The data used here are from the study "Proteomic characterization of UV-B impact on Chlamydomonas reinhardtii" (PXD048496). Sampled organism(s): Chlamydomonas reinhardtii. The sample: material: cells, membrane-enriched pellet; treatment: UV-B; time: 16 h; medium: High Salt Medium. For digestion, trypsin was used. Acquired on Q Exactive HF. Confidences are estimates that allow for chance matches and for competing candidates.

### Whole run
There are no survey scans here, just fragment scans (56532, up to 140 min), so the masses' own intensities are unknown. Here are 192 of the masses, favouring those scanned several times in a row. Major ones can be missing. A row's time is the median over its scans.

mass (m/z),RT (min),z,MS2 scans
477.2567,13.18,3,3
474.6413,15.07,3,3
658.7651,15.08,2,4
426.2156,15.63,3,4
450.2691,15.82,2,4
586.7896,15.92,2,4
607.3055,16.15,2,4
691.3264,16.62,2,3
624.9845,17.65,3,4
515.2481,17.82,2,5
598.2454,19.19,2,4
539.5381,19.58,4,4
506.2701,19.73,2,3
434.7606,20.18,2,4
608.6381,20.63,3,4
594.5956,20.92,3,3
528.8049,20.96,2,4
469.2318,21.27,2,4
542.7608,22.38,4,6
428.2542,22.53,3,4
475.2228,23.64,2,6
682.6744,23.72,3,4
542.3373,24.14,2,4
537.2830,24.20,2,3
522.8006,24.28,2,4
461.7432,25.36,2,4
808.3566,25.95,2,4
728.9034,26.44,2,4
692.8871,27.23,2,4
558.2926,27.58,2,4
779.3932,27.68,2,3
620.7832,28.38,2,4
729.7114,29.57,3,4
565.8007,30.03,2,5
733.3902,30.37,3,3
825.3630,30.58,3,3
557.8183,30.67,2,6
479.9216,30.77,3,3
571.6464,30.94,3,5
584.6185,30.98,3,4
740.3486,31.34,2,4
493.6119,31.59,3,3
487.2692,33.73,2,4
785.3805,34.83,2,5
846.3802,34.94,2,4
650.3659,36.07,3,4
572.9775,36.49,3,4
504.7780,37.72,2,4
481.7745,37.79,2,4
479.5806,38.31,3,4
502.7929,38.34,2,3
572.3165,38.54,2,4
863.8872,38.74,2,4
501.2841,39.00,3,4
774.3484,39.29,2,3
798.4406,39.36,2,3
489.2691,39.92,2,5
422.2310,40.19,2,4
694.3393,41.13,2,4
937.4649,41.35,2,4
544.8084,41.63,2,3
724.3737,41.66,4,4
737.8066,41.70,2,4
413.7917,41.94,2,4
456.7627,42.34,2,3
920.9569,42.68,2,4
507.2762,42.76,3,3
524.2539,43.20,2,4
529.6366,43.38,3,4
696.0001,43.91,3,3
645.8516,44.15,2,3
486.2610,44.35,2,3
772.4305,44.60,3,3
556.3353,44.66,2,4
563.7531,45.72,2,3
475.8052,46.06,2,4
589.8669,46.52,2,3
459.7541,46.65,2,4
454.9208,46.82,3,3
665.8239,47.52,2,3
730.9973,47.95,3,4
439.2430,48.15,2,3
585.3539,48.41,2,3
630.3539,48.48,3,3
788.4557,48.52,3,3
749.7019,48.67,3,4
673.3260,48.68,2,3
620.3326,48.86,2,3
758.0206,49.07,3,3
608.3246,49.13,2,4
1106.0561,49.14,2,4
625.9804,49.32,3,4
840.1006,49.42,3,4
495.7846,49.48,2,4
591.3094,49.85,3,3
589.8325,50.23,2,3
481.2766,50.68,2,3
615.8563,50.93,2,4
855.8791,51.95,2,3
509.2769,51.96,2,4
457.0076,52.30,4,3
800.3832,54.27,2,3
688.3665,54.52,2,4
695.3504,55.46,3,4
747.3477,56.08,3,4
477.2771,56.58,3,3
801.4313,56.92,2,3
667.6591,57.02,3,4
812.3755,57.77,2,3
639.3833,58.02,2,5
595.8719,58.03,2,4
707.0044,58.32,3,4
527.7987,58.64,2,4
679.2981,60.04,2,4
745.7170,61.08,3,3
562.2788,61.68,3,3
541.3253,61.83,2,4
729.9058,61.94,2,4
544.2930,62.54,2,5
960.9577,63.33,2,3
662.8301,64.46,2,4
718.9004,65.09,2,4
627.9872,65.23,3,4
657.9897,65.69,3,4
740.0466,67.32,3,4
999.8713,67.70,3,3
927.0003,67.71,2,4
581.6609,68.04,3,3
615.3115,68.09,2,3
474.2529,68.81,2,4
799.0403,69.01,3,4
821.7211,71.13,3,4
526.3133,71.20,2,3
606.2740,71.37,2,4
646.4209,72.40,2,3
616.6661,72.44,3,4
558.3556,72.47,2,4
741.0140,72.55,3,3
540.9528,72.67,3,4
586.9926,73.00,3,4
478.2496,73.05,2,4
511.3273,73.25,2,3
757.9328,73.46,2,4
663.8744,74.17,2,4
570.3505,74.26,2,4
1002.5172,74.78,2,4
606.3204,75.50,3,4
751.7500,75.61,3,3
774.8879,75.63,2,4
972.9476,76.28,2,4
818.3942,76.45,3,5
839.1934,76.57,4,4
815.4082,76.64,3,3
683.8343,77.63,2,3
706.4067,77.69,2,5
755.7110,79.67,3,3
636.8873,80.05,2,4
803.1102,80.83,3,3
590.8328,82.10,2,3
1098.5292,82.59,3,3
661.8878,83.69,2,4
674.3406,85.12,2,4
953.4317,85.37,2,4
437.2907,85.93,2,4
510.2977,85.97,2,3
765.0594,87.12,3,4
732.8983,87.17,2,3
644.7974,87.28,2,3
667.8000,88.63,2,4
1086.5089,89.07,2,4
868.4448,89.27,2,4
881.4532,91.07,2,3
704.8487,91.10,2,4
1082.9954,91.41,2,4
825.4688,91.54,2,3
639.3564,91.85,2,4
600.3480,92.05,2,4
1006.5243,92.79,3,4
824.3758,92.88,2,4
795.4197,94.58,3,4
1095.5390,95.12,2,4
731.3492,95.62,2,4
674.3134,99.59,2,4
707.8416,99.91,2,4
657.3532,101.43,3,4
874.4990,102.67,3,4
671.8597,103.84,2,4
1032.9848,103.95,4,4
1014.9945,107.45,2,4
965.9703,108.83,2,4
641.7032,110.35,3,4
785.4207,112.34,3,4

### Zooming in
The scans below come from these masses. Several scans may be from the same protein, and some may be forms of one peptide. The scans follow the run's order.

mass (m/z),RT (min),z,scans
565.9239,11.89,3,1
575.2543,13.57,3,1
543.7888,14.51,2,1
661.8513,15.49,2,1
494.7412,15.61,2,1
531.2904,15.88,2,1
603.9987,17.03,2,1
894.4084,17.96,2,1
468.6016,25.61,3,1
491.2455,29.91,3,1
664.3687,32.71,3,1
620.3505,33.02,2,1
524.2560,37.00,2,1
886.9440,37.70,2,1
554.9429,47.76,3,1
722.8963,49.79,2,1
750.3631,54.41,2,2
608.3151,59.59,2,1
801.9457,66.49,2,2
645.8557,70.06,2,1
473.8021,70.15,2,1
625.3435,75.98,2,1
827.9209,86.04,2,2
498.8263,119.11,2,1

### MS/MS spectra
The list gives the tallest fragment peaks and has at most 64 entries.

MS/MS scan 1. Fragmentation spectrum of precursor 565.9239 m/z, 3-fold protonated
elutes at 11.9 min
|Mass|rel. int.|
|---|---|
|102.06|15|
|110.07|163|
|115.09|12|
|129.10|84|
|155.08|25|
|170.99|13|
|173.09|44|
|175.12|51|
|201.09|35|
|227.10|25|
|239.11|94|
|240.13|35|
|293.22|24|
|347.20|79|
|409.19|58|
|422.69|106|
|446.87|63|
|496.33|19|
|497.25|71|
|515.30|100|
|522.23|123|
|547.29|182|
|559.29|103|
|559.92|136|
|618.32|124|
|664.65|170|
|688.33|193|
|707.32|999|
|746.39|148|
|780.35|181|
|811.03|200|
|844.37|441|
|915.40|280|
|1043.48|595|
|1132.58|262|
Ion assignments:
m/z 102.06: imm(E)
m/z 110.07: imm(H)
m/z 155.08: int. TA-H2O
m/z 173.09: int. TA
m/z 175.12: y1
m/z 201.09: int. AE
m/z 239.11: b2
m/z 347.20: y3
m/z 422.69: y7^2
m/z 522.23: y10^2
m/z 547.29: y5
m/z 559.92: p-H2O^3
m/z 707.32: y6
m/z 844.37: y7
m/z 915.40: y8
m/z 1043.48: y10
What it could be:
1. HTGDLEGAAHC[Carbamidomethyl]AETAR (99%)

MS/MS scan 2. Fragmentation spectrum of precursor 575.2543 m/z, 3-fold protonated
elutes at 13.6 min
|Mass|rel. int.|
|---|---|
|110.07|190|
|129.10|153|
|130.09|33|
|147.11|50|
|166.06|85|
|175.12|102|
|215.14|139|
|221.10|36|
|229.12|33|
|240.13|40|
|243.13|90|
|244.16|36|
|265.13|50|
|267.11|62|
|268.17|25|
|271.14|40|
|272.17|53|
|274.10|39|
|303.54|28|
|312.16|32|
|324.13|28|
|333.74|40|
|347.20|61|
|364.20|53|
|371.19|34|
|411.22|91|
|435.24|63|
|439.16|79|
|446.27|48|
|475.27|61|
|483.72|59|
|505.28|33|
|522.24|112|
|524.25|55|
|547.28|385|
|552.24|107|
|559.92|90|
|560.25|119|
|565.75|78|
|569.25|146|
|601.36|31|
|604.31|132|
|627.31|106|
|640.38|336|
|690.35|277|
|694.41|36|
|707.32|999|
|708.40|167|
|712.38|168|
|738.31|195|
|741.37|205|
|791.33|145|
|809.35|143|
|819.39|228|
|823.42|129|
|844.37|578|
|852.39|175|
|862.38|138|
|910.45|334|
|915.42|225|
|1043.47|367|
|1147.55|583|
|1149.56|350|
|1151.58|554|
Against scan 1, the neutral mass is about 27.99 Da heavier. The peaks in common include scan 1's y1, y3, y5, y6, y7, y8, y10 and y10^2. Moved by the same mass: that scan's b2 to 267.11.
Ion assignments:
m/z 110.07: imm(H)
m/z 166.06: b1
m/z 175.12: y1
m/z 215.14: int. LE-CO
m/z 229.12: int. DL
m/z 243.13: int. LE
m/z 267.11: b2
m/z 274.10: int. TGD
m/z 324.13: b3
m/z 347.20: y3
m/z 439.16: b4
m/z 522.24: y10^2
m/z 524.25: a5
m/z 547.28: y5
m/z 552.24: b5
m/z 569.25: p-H2O^3
m/z 707.32: y6
m/z 738.31: b7
m/z 791.33: b8-H2O
m/z 809.35: b8
m/z 844.37: y7
m/z 862.38: b9-H2O
m/z 915.42: y8
m/z 1043.47: y10
What it could be:
1. [Formyl]-HTGDLEGAAHC[Carbamidomethyl]AETAR (85%)

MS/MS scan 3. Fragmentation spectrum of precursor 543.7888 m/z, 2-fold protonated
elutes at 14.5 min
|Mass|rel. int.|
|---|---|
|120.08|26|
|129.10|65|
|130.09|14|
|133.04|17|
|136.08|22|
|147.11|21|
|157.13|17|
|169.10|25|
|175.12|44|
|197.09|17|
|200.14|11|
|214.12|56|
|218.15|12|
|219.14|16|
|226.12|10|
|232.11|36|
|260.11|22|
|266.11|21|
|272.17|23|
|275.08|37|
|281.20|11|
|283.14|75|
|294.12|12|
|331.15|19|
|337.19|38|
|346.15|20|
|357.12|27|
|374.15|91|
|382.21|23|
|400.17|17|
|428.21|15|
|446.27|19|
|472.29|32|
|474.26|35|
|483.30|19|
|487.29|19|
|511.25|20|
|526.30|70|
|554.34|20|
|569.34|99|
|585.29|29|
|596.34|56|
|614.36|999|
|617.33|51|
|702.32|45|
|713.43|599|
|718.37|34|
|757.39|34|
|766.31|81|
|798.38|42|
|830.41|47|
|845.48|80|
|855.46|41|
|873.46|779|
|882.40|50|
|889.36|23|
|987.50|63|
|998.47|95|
Ion assignments:
m/z 133.04: imm(C(cam))
m/z 169.10: int. AP
m/z 175.12: y1
m/z 197.09: b2-NH3
m/z 214.12: b2
m/z 226.12: int. APG
m/z 232.11: int. C[Carbamidomethyl]V-CO
m/z 260.11: int. C[Carbamidomethyl]V
m/z 272.17: y5^2
m/z 275.08: int. NC[Carbamidomethyl]
m/z 331.15: int. C[Carbamidomethyl]VA
m/z 346.15: a3
m/z 357.12: b3-NH3
m/z 374.15: b3
m/z 446.27: y4
m/z 526.30: y5-NH3
m/z 614.36: y6
m/z 713.43: y7
m/z 855.46: y8-H2O
m/z 873.46: y8
m/z 987.50: y9
What it could be:
1. VNC[Carbamidomethyl]VAPGLTR (99%)

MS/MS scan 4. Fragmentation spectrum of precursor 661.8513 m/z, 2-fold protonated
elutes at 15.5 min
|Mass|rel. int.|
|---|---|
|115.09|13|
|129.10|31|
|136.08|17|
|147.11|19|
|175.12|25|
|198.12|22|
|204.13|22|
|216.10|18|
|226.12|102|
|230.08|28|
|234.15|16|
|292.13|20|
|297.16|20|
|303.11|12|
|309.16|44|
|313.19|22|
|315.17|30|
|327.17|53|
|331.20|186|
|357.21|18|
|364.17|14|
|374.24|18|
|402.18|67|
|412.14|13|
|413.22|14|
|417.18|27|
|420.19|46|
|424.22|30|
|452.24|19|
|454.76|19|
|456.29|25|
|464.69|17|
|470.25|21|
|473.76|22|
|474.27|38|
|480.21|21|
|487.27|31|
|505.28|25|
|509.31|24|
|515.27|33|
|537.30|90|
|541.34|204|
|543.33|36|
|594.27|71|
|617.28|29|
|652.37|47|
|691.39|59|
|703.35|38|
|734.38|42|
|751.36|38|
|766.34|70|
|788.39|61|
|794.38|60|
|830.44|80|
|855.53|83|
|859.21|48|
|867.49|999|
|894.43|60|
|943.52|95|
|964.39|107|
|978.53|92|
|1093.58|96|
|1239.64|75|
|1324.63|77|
Ion assignments:
m/z 129.10: y1-H2O
m/z 147.11: y1
m/z 198.12: int. PQ-CO
m/z 226.12: int. PQ
m/z 234.15: y2
m/z 309.16: int. TPQ-H2O
m/z 313.19: y3-H2O
m/z 327.17: int. TPQ
m/z 331.20: y3
m/z 424.22: int. TPQP
m/z 537.30: int. PTQPL
m/z 541.34: y5
m/z 652.37: y6-NH3
m/z 867.49: y8
m/z 978.53: y9-NH3
What it could be:
1. [Acetyl]-STPQPTQPLPSK (90%)

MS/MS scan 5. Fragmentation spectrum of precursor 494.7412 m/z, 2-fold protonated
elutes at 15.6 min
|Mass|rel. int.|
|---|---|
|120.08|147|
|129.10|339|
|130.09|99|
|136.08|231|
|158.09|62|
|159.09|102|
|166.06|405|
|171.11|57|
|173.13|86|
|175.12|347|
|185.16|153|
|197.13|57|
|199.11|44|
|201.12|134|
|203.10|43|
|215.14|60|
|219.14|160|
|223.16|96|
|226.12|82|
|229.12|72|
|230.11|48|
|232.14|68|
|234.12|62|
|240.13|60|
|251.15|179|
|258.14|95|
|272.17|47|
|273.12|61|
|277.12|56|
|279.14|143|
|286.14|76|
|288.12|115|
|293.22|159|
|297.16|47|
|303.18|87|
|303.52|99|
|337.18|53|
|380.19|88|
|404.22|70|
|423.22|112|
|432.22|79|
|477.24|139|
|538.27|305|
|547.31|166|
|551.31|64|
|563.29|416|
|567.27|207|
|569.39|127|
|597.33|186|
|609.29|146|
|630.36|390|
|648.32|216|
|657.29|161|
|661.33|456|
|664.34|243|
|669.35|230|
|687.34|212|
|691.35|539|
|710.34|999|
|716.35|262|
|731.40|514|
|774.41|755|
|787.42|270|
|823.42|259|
Ion assignments:
m/z 120.08: imm(F)
m/z 129.10: y1-H2O
m/z 130.09: y1-NH3
m/z 166.06: b1
m/z 251.15: a2
m/z 258.14: y2-H2O
m/z 279.14: b2
m/z 288.12: int. TGE
m/z 380.19: b3
m/z 423.22: y3
m/z 609.29: y5
m/z 710.34: y6
m/z 823.42: y7
What it could be:
1. [Formyl]-HITGEFEK (90%)

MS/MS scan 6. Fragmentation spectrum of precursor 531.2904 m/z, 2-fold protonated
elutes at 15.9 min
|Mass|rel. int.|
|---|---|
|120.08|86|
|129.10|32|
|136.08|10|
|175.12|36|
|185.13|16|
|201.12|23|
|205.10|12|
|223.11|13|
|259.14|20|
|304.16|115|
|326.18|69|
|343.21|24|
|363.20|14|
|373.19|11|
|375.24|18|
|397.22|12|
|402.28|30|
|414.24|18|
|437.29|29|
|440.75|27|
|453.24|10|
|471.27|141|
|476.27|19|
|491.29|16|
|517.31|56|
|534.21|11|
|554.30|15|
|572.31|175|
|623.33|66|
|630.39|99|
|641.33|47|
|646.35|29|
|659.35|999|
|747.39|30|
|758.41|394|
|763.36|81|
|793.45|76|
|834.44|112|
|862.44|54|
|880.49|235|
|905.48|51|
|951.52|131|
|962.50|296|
Ion assignments:
m/z 120.08: imm(F)
m/z 129.10: a2
m/z 175.12: y1
m/z 205.10: int. GF
m/z 304.16: b3
m/z 326.18: y3-NH3
m/z 343.21: y3
m/z 414.24: y4
m/z 453.24: y9^2
m/z 471.27: y5
m/z 554.30: y6-H2O
m/z 572.31: y6
m/z 641.33: y7-H2O
m/z 659.35: y7
m/z 758.41: y8
m/z 905.48: y9
m/z 962.50: y10
What it could be:
1. VGFVSTGAPAR (99%)

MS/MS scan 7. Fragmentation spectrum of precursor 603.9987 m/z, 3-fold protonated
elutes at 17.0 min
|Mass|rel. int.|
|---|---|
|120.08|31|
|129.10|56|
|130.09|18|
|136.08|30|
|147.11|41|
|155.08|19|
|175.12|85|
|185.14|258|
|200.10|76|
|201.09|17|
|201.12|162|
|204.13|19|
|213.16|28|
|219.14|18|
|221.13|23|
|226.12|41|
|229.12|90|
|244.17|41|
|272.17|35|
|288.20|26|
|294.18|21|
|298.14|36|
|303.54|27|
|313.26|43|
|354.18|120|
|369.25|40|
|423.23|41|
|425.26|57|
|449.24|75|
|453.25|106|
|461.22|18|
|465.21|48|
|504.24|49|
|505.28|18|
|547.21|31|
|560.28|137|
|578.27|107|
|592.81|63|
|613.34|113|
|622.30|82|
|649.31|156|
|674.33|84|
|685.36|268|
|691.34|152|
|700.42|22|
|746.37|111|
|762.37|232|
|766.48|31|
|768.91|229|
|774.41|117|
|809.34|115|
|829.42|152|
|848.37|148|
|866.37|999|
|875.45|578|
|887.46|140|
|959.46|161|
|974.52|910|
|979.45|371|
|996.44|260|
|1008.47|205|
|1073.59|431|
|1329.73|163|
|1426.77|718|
Ion assignments:
m/z 129.10: y1-H2O
m/z 130.09: y1-NH3
m/z 147.11: y1
m/z 226.12: int. PGA
m/z 354.18: int. AQPG
m/z 453.25: int. PGAQV
m/z 691.34: y6
m/z 762.37: y7
m/z 768.91: y15-H2O^2
m/z 875.45: y8
m/z 974.52: y9
m/z 1073.59: y10
m/z 1329.73: y13
m/z 1426.77: y14
What it could be:
1. LAAQPGAQVVLAGRDESK (90%)
Probable second peptide in the scan: DILGC[Carbamidomethyl]AETGSGK, charge 2, m/z 604.28; its peaks: y2 204.13, b2 229.12, y5 449.24, y6 578.27, y7 649.31, y8 809.34, y9 866.37, y10 979.45

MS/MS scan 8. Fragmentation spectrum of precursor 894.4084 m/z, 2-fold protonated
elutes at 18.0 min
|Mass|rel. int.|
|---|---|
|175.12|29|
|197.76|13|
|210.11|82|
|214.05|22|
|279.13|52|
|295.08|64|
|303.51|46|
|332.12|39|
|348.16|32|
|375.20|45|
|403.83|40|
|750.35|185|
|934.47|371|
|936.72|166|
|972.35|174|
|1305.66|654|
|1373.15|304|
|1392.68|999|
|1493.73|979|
Ion assignments:
m/z 175.12: y1
m/z 295.08: b2
m/z 332.12: b3-CH4SO
m/z 750.35: y7
m/z 934.47: y9
m/z 1305.66: y14
m/z 1392.68: y15
m/z 1493.73: y16
What it could be:
1. M[Oxidation]M[Oxidation]TSGGGSIALC[Carbamidomethyl]SSAVAR (90%)

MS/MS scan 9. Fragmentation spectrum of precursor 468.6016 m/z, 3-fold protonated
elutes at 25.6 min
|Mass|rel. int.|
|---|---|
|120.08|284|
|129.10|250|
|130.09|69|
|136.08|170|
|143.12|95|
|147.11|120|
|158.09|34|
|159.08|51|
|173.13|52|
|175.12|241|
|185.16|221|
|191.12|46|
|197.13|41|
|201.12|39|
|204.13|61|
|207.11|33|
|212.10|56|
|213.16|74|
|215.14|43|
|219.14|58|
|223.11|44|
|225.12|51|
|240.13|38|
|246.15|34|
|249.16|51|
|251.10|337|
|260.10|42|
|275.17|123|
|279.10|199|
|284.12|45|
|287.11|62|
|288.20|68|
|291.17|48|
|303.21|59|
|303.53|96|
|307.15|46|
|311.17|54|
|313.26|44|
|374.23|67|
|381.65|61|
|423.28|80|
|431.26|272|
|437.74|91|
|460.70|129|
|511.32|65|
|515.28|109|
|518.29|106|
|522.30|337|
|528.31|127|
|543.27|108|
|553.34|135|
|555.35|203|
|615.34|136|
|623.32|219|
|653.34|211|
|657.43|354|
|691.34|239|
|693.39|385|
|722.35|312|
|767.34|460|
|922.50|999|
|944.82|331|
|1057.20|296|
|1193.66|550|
Ion assignments:
m/z 120.08: imm(F)
m/z 129.10: y1-H2O
m/z 130.09: y1-NH3
m/z 147.11: y1
m/z 201.12: y2-NH3
m/z 431.26: y4
m/z 528.31: y5
m/z 555.35: b5
m/z 615.34: y6
What it could be:
1. KVVIDFSSPNVAK (85%)

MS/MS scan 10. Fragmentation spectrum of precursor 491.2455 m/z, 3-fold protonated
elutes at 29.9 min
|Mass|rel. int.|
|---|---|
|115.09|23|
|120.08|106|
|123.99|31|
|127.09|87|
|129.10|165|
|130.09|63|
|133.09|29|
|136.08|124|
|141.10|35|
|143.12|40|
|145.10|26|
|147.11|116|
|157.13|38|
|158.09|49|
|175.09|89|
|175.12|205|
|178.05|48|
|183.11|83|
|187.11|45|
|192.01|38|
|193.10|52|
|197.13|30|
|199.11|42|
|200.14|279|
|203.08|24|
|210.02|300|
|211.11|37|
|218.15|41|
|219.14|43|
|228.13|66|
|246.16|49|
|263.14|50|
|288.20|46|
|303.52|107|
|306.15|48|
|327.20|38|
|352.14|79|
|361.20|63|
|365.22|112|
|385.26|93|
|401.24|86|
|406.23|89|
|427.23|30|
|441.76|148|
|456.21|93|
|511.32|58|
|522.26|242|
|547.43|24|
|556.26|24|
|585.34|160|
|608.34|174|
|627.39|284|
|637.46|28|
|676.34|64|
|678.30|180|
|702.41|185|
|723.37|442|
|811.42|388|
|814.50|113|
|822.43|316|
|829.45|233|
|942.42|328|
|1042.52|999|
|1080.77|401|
Ion assignments:
m/z 120.08: imm(F)
m/z 129.10: y1-H2O
m/z 130.09: y1-NH3
m/z 136.08: imm(Y)
m/z 147.11: y1
m/z 183.11: y3^2
m/z 200.14: a2
m/z 211.11: b2-NH3
m/z 218.15: y2
m/z 228.13: b2
m/z 365.22: y3
m/z 608.34: y5
m/z 723.37: y6
m/z 822.43: y7
m/z 1042.52: y9
What it could be:
1. NIAMGYVDKDFAK (99%)

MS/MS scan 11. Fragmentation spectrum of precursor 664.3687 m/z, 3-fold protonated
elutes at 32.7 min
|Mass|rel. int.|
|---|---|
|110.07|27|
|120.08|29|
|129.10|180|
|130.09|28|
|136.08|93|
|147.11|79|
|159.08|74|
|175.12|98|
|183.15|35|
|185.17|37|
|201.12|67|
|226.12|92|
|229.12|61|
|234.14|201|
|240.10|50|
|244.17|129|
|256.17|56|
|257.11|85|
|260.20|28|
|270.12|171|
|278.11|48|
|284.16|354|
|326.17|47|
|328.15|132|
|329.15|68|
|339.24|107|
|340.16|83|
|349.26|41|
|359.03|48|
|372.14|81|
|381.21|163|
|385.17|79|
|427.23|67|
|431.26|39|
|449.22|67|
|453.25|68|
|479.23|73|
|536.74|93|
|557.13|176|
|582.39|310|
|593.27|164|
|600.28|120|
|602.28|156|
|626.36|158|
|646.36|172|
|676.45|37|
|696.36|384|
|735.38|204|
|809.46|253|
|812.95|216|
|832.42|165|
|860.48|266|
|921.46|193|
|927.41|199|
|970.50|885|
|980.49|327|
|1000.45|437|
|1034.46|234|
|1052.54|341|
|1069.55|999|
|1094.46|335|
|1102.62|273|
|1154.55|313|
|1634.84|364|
Ion assignments:
m/z 110.07: imm(H)
m/z 129.10: y1-H2O
m/z 130.09: y1-NH3
m/z 147.11: y1
m/z 201.12: a2
m/z 229.12: b2
m/z 260.20: y2
m/z 339.24: int. IKP
m/z 340.16: int. PQN
m/z 453.25: b8-NH3^2
m/z 626.36: y5
m/z 696.36: b6
m/z 809.46: b7
m/z 970.50: y8
m/z 1052.54: y9-NH3
m/z 1069.55: y9
What it could be:
1. DIKPQNLLVNTETHQLK (99%)

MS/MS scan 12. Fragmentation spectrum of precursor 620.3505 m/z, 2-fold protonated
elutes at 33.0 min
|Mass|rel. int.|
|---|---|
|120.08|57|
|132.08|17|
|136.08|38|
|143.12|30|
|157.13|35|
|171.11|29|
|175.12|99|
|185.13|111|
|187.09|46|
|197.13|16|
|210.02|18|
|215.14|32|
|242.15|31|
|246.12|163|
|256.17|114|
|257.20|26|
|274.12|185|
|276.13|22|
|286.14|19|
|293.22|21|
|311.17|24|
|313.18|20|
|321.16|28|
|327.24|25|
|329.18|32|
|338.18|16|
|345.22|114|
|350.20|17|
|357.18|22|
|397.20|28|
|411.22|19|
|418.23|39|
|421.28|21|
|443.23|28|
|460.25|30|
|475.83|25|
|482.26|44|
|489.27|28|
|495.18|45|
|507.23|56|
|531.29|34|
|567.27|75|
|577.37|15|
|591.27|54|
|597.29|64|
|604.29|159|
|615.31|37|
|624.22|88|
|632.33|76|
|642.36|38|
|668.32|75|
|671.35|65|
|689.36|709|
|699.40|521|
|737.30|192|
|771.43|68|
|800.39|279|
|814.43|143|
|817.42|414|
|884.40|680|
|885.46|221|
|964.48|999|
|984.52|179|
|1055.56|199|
Ion assignments:
m/z 157.13: a2
m/z 185.13: b2
m/z 242.15: int. AAV
m/z 256.17: b3
m/z 286.14: int. VAD
m/z 350.20: y7^2
m/z 357.18: int. AVAD
m/z 397.20: int. ADPL
m/z 418.23: y4
m/z 443.23: y9^2
m/z 482.26: int. PLAEA
m/z 489.27: y5
m/z 699.40: y7
m/z 814.43: y8
m/z 885.46: y9
m/z 984.52: y10
m/z 1055.56: y11
What it could be:
1. LAAVADPLAEAAK (99%)
Probable second peptide in the scan: SWFQGTADAVR, charge 2, m/z 619.30; its peaks: y1 175.12, b2 274.12, y3 345.22, y4 460.25, y6 632.33, y7 689.36, y8 817.42, y9 964.48

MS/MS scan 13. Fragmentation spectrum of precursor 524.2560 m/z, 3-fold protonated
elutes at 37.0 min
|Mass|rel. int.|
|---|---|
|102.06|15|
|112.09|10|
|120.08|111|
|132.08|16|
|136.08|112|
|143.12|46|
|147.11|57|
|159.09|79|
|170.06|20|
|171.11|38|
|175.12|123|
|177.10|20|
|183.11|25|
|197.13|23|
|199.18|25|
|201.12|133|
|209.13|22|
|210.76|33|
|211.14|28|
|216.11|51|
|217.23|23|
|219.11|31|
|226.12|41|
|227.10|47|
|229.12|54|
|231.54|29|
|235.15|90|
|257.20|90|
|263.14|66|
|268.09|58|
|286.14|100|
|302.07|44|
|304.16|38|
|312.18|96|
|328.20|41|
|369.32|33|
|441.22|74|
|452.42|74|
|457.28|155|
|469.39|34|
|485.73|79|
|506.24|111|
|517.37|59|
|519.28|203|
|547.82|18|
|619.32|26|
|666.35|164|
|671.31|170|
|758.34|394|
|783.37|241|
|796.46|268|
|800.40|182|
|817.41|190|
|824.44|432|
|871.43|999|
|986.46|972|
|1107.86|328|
Ion assignments:
m/z 102.06: imm(E)
m/z 112.09: imm(R-NH3)
m/z 143.12: int. GI-CO
m/z 159.09: imm(W)
m/z 171.11: int. GI
m/z 175.12: y1
m/z 201.12: a2
m/z 229.12: b2
m/z 304.16: y2
m/z 441.22: y3
m/z 671.31: y5
m/z 758.34: y6
m/z 871.43: y7
m/z 986.46: y8
What it could be:
1. VEWGIDLSTEHER (99%)

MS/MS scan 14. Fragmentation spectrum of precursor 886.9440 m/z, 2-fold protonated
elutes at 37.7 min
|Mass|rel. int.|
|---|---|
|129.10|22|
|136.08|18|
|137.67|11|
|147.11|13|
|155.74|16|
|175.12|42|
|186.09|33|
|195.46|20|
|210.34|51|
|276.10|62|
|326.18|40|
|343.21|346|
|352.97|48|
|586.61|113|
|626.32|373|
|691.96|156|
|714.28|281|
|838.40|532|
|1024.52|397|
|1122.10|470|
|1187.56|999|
Ion assignments:
m/z 136.08: imm(Y)
m/z 175.12: y1
m/z 186.09: b2
m/z 326.18: y3-NH3
m/z 343.21: y3
m/z 626.32: y6
m/z 838.40: y8
m/z 1024.52: y10
m/z 1187.56: y11
What it could be:
1. GQTSVLYSVPDAPDPAR (90%)

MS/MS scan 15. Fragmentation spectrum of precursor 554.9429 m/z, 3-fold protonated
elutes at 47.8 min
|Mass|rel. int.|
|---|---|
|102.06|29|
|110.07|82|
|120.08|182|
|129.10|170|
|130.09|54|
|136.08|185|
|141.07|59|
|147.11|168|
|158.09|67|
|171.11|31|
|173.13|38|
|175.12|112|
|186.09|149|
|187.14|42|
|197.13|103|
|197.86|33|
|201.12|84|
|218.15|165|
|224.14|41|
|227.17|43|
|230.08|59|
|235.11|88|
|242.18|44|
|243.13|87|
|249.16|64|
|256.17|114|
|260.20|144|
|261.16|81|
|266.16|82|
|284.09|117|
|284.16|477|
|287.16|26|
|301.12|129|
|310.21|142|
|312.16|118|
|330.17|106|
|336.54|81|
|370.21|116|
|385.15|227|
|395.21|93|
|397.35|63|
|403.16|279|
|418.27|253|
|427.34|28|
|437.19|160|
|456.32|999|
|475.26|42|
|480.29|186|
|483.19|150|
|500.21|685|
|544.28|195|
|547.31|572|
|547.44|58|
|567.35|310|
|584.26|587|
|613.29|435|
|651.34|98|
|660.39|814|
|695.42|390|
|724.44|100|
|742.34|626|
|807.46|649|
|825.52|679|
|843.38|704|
Ion assignments:
m/z 102.06: imm(E)
m/z 110.07: imm(H)
m/z 129.10: y1-H2O
m/z 130.09: y1-NH3
m/z 136.08: imm(Y)
m/z 147.11: y1
m/z 186.09: b3^2
m/z 266.16: y2-H2O
m/z 480.29: y4-CH4SO
m/z 500.21: b4
m/z 544.28: y4
m/z 613.29: b5
m/z 742.34: b6
m/z 843.38: b7
What it could be:
1. [Formyl]-GREEIETYLLM[Oxidation]HK (40%)

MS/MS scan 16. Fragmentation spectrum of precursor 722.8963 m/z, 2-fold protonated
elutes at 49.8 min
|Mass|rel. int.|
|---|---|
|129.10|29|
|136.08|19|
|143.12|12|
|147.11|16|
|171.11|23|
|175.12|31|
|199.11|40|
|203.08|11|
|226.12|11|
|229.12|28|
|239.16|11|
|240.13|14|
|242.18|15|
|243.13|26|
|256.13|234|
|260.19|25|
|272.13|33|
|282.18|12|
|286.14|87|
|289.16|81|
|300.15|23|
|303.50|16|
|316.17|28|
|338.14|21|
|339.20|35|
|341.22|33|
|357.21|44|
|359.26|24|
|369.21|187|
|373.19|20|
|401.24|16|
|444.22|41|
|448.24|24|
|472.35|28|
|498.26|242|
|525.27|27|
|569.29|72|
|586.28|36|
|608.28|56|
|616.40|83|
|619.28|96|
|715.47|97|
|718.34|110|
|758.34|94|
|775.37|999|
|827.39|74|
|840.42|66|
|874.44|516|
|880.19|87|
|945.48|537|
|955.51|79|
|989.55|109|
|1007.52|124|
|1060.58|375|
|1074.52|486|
Ion assignments:
m/z 129.10: y1-H2O
m/z 147.11: y1
m/z 229.12: b2
m/z 260.19: y2
m/z 286.14: b3
m/z 359.26: y3
m/z 472.35: y4
m/z 616.40: y6
m/z 715.47: y7
m/z 989.55: y9
m/z 1060.58: y10
What it could be:
1. IDGVANC[Carbamidomethyl]VGSIVLK (99%)

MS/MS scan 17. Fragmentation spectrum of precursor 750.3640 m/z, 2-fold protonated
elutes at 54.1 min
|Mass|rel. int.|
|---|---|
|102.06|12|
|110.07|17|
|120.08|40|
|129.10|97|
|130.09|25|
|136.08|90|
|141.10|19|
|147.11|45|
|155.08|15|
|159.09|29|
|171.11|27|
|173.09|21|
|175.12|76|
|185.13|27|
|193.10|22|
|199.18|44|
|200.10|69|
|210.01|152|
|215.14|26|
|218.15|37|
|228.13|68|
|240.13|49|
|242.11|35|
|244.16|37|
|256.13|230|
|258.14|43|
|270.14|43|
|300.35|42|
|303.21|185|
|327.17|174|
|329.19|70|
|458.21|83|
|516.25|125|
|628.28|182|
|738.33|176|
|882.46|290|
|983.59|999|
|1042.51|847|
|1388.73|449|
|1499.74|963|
Ion assignments:
m/z 120.08: imm(F)
m/z 129.10: y1-H2O
m/z 130.09: y1-NH3
m/z 136.08: imm(Y)
m/z 147.11: y1
m/z 218.15: y2
m/z 228.13: a2
m/z 256.13: b2
m/z 327.17: b3
m/z 458.21: b4
m/z 1042.51: y9
What it could be:
1. [Formyl]-NIAMGYVDKDFAK (40%)

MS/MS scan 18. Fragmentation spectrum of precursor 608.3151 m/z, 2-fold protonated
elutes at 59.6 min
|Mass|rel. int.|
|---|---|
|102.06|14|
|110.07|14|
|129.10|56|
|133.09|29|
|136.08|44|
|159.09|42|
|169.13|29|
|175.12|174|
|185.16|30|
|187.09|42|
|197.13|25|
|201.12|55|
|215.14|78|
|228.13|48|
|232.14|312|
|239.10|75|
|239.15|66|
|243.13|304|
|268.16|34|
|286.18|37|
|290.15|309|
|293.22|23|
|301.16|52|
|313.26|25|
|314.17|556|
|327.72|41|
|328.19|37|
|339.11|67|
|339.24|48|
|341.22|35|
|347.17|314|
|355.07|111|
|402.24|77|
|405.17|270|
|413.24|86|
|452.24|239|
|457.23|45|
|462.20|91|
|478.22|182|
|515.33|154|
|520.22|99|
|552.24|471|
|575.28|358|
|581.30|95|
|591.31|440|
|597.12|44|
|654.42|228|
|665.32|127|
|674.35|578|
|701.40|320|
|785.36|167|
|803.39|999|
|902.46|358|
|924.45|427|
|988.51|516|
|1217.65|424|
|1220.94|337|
Ion assignments:
m/z 102.06: imm(E)
m/z 175.12: y1
m/z 215.14: a2
m/z 243.13: b2
m/z 286.18: a3
m/z 314.17: b3
m/z 413.24: b4
m/z 803.39: y6
m/z 902.46: y7
What it could be:
1. LEAVQEELER (35%)

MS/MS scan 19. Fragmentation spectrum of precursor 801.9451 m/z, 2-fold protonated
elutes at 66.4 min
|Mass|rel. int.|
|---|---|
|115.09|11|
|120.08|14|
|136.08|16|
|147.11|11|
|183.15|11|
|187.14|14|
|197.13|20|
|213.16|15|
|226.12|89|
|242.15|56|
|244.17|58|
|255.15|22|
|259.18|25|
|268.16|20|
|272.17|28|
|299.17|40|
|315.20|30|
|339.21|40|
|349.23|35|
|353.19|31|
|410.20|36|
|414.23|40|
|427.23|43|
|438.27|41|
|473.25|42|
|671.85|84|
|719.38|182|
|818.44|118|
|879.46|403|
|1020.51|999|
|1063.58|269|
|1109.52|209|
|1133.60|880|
Ion assignments:
m/z 136.08: imm(Y)
m/z 147.11: y1
m/z 242.15: b3
m/z 244.17: y2
m/z 299.17: int. GLQ
m/z 315.20: y3
m/z 353.19: b4-NH3
m/z 410.20: b5-NH3
m/z 427.23: b5
m/z 879.46: y9
m/z 1063.58: y11
What it could be:
1. AGLQGLALSAAATYAPK (90%)

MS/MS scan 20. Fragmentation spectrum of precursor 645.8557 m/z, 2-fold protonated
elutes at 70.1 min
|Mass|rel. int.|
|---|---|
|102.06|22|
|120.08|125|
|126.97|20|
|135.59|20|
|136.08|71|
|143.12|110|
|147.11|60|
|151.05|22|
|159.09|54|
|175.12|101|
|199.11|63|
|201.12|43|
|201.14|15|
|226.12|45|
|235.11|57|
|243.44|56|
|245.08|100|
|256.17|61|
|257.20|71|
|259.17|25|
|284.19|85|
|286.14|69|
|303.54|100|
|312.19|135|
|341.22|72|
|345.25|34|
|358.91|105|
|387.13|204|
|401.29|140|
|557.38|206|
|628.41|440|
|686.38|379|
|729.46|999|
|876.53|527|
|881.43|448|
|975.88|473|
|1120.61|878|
Ion assignments:
m/z 102.06: imm(E)
m/z 120.08: imm(F)
m/z 143.12: a2
m/z 175.12: y1
m/z 245.08: int. DE
m/z 286.14: b3
m/z 341.22: int. AGVL
m/z 401.29: y3
m/z 557.38: y5
m/z 628.41: y6
m/z 729.46: y7
m/z 876.53: y8
What it could be:
1. GLDEFTAGVLLR (99%)

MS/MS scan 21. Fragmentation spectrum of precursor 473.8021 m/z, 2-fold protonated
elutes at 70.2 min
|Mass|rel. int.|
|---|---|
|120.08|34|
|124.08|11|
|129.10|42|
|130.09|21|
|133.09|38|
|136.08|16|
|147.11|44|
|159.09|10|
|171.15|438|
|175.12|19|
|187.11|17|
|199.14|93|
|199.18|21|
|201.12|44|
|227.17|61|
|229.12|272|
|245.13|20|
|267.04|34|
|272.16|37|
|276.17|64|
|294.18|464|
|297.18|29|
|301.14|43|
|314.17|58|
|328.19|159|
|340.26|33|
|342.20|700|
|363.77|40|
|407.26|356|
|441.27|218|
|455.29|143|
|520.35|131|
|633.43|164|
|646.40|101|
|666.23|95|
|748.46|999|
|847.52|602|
Ion assignments:
m/z 120.08: imm(F)
m/z 129.10: y1-H2O
m/z 130.09: y1-NH3
m/z 147.11: y1
m/z 171.15: a2
m/z 199.14: b2
m/z 199.18: int. LL-CO
m/z 201.12: int. DL-CO
m/z 227.17: int. LL
m/z 229.12: int. DL
m/z 276.17: y2-H2O
m/z 294.18: y2
m/z 314.17: b3
m/z 328.19: int. VDL
m/z 340.26: int. LLI
m/z 342.20: int. DLL
m/z 407.26: y3
m/z 441.27: int. VDLL
m/z 455.29: int. DLLI
m/z 520.35: y4
m/z 633.43: y5
m/z 748.46: y6
m/z 847.52: y7
What it could be:
1. VVDLLIFK (99%)

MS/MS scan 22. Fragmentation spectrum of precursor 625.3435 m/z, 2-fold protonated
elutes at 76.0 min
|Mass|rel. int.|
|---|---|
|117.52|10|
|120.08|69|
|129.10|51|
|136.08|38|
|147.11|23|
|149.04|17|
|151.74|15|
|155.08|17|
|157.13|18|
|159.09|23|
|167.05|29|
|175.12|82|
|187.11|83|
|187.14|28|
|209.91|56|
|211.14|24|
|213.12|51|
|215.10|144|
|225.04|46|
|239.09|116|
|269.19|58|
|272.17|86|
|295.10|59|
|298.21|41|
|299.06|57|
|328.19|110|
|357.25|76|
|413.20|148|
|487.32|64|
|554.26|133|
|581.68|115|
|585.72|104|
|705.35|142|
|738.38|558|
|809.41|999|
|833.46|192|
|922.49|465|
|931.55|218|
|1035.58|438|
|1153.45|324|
Ion assignments:
m/z 136.08: imm(Y)
m/z 175.12: y1
m/z 187.11: a2
m/z 215.10: b2
m/z 298.21: int. LLA
m/z 328.19: b3
m/z 554.26: y4
m/z 738.38: y6
m/z 809.41: y7
m/z 922.49: y8
m/z 1035.58: y9
What it could be:
1. DVLLALAESYR (99%)

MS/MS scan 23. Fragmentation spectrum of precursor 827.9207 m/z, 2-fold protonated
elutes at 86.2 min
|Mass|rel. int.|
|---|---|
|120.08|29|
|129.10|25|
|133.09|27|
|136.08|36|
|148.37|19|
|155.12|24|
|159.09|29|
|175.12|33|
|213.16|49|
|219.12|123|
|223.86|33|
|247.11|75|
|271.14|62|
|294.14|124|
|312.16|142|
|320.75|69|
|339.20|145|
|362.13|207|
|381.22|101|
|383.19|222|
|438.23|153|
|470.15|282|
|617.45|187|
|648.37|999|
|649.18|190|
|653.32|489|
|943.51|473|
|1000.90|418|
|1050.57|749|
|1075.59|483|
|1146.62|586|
Ion assignments:
m/z 120.08: imm(F)
m/z 129.10: y1-H2O
m/z 136.08: imm(Y)
m/z 159.09: imm(W)
m/z 219.12: a2
m/z 247.11: b2
m/z 339.20: int. PIQ
m/z 362.13: b3
m/z 438.23: y3
m/z 648.37: y5
m/z 1075.59: y9
m/z 1146.62: y10
What it could be:
1. M[Oxidation]VDFAGWALPIQYK (90%)

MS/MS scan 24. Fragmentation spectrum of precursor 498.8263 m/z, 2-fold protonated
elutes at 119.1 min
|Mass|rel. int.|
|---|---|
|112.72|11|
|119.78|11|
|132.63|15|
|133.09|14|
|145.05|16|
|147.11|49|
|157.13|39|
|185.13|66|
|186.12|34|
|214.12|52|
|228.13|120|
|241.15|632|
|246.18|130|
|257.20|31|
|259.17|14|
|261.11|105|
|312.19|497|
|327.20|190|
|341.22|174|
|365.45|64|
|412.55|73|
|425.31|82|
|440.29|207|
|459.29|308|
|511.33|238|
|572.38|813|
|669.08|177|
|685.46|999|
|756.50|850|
Ion assignments:
m/z 147.11: y1
m/z 312.19: b3
m/z 572.38: y5
m/z 685.46: y6
What it could be:
1. TPLIKLSPK (70%)

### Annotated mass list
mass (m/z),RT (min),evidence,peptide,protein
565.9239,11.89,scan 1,HTGDLEGAAHC[Carbamidomethyl]AETAR,Uncharacterized protein (A0A2K3DP68)
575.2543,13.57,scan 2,[Formyl]-HTGDLEGAAHC[Carbamidomethyl]AETAR,Uncharacterized protein (A0A2K3DP68)
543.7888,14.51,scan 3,VNC[Carbamidomethyl]VAPGLTR,Ketoreductase domain-containing protein (A8HQC2)
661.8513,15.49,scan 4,[Acetyl]-STPQPTQPLPSK,Uncharacterized protein (A0A2K3DP68)
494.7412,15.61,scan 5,[Formyl]-HITGEFEK,GTP-binding nuclear protein (A8IRX5)
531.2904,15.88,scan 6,VGFVSTGAPAR,Aminomethyltransferase (A0A2K3DYI9)
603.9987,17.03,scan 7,LAAQPGAQVVLAGRDESK,Ketoreductase domain-containing protein (A8HQC2)
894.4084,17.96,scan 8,M[Oxidation]M[Oxidation]TSGGGSIALC[Carbamidomethyl]SSAVAR,Ketoreductase domain-containing protein (A8HQC2)
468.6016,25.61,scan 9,KVVIDFSSPNVAK,arginine--tRNA ligase (A0A2K3DV46)
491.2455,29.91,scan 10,NIAMGYVDKDFAK,Aminomethyltransferase (A0A2K3DYI9)
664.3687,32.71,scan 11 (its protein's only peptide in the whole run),DIKPQNLLVNTETHQLK,Protein kinase domain-containing protein (A0A2K3D2I5) (rests on one peptide)
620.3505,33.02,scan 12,LAAVADPLAEAAK,Uncharacterized protein (A0A2K3DP68)
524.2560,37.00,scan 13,VEWGIDLSTEHER,asparagine--tRNA ligase (A0A2K3DYJ4)
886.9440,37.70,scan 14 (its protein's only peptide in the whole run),GQTSVLYSVPDAPDPAR,Uncharacterized protein (A8J307) (rests on one peptide)
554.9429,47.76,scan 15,[Formyl]-GREEIETYLLM[Oxidation]HK (only a guess),"NADH:ubiquinone oxidoreductase B14 subunit (Q6UKY9), if the peptide is right"
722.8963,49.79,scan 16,IDGVANC[Carbamidomethyl]VGSIVLK,Ketoreductase domain-containing protein (A8HQC2)
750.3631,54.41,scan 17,[Formyl]-NIAMGYVDKDFAK (only a guess),"Aminomethyltransferase (A0A2K3DYI9), if the peptide is right"
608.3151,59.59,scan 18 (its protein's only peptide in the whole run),LEAVQEELER (only a guess),"Uncharacterized protein (A0A2K3DR43), if the peptide is right (rests on one peptide)"
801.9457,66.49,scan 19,AGLQGLALSAAATYAPK,Ketoreductase domain-containing protein (A8HQC2)
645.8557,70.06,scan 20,GLDEFTAGVLLR,Uncharacterized protein (A0A2K3DP68)
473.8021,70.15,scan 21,VVDLLIFK,NADH:ubiquinone oxidoreductase B14 subunit (Q6UKY9)
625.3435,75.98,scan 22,DVLLALAESYR,Uncharacterized protein (A0A2K3DP68)
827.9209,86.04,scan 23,M[Oxidation]VDFAGWALPIQYK,Aminomethyltransferase (A0A2K3DYI9)
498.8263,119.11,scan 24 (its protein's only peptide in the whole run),TPLIKLSPK (uncertain),"Phosphatidate cytidylyltransferase (A0A2K3DY25), if the peptide is right (rests on one peptide)"

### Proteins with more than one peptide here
- Scans 1, 2, 4, 12, 20 and 22: 5 peptides of Uncharacterized protein (CHLRE_06g278225v5, A0A2K3DP68). These scans cover residues 2-13, 233-244, 359-369, 448-463 and 684-696 of its 918 residues.
- Scans 3, 7, 8, 16 and 19: 5 peptides of Ketoreductase domain-containing protein (CHLRE_01g028600v5, A8HQC2). These scans cover residues 36-53, 95-108, 140-157, 171-187 and 191-200 of its 264 residues.
- Scans 6, 10 and 23: 3 peptides of Aminomethyltransferase (CHLRE_03g193750v5, A0A2K3DYI9). These scans cover residues 58-71, 332-342 and 370-382 of its 419 residues. Scan 17 may belong here too.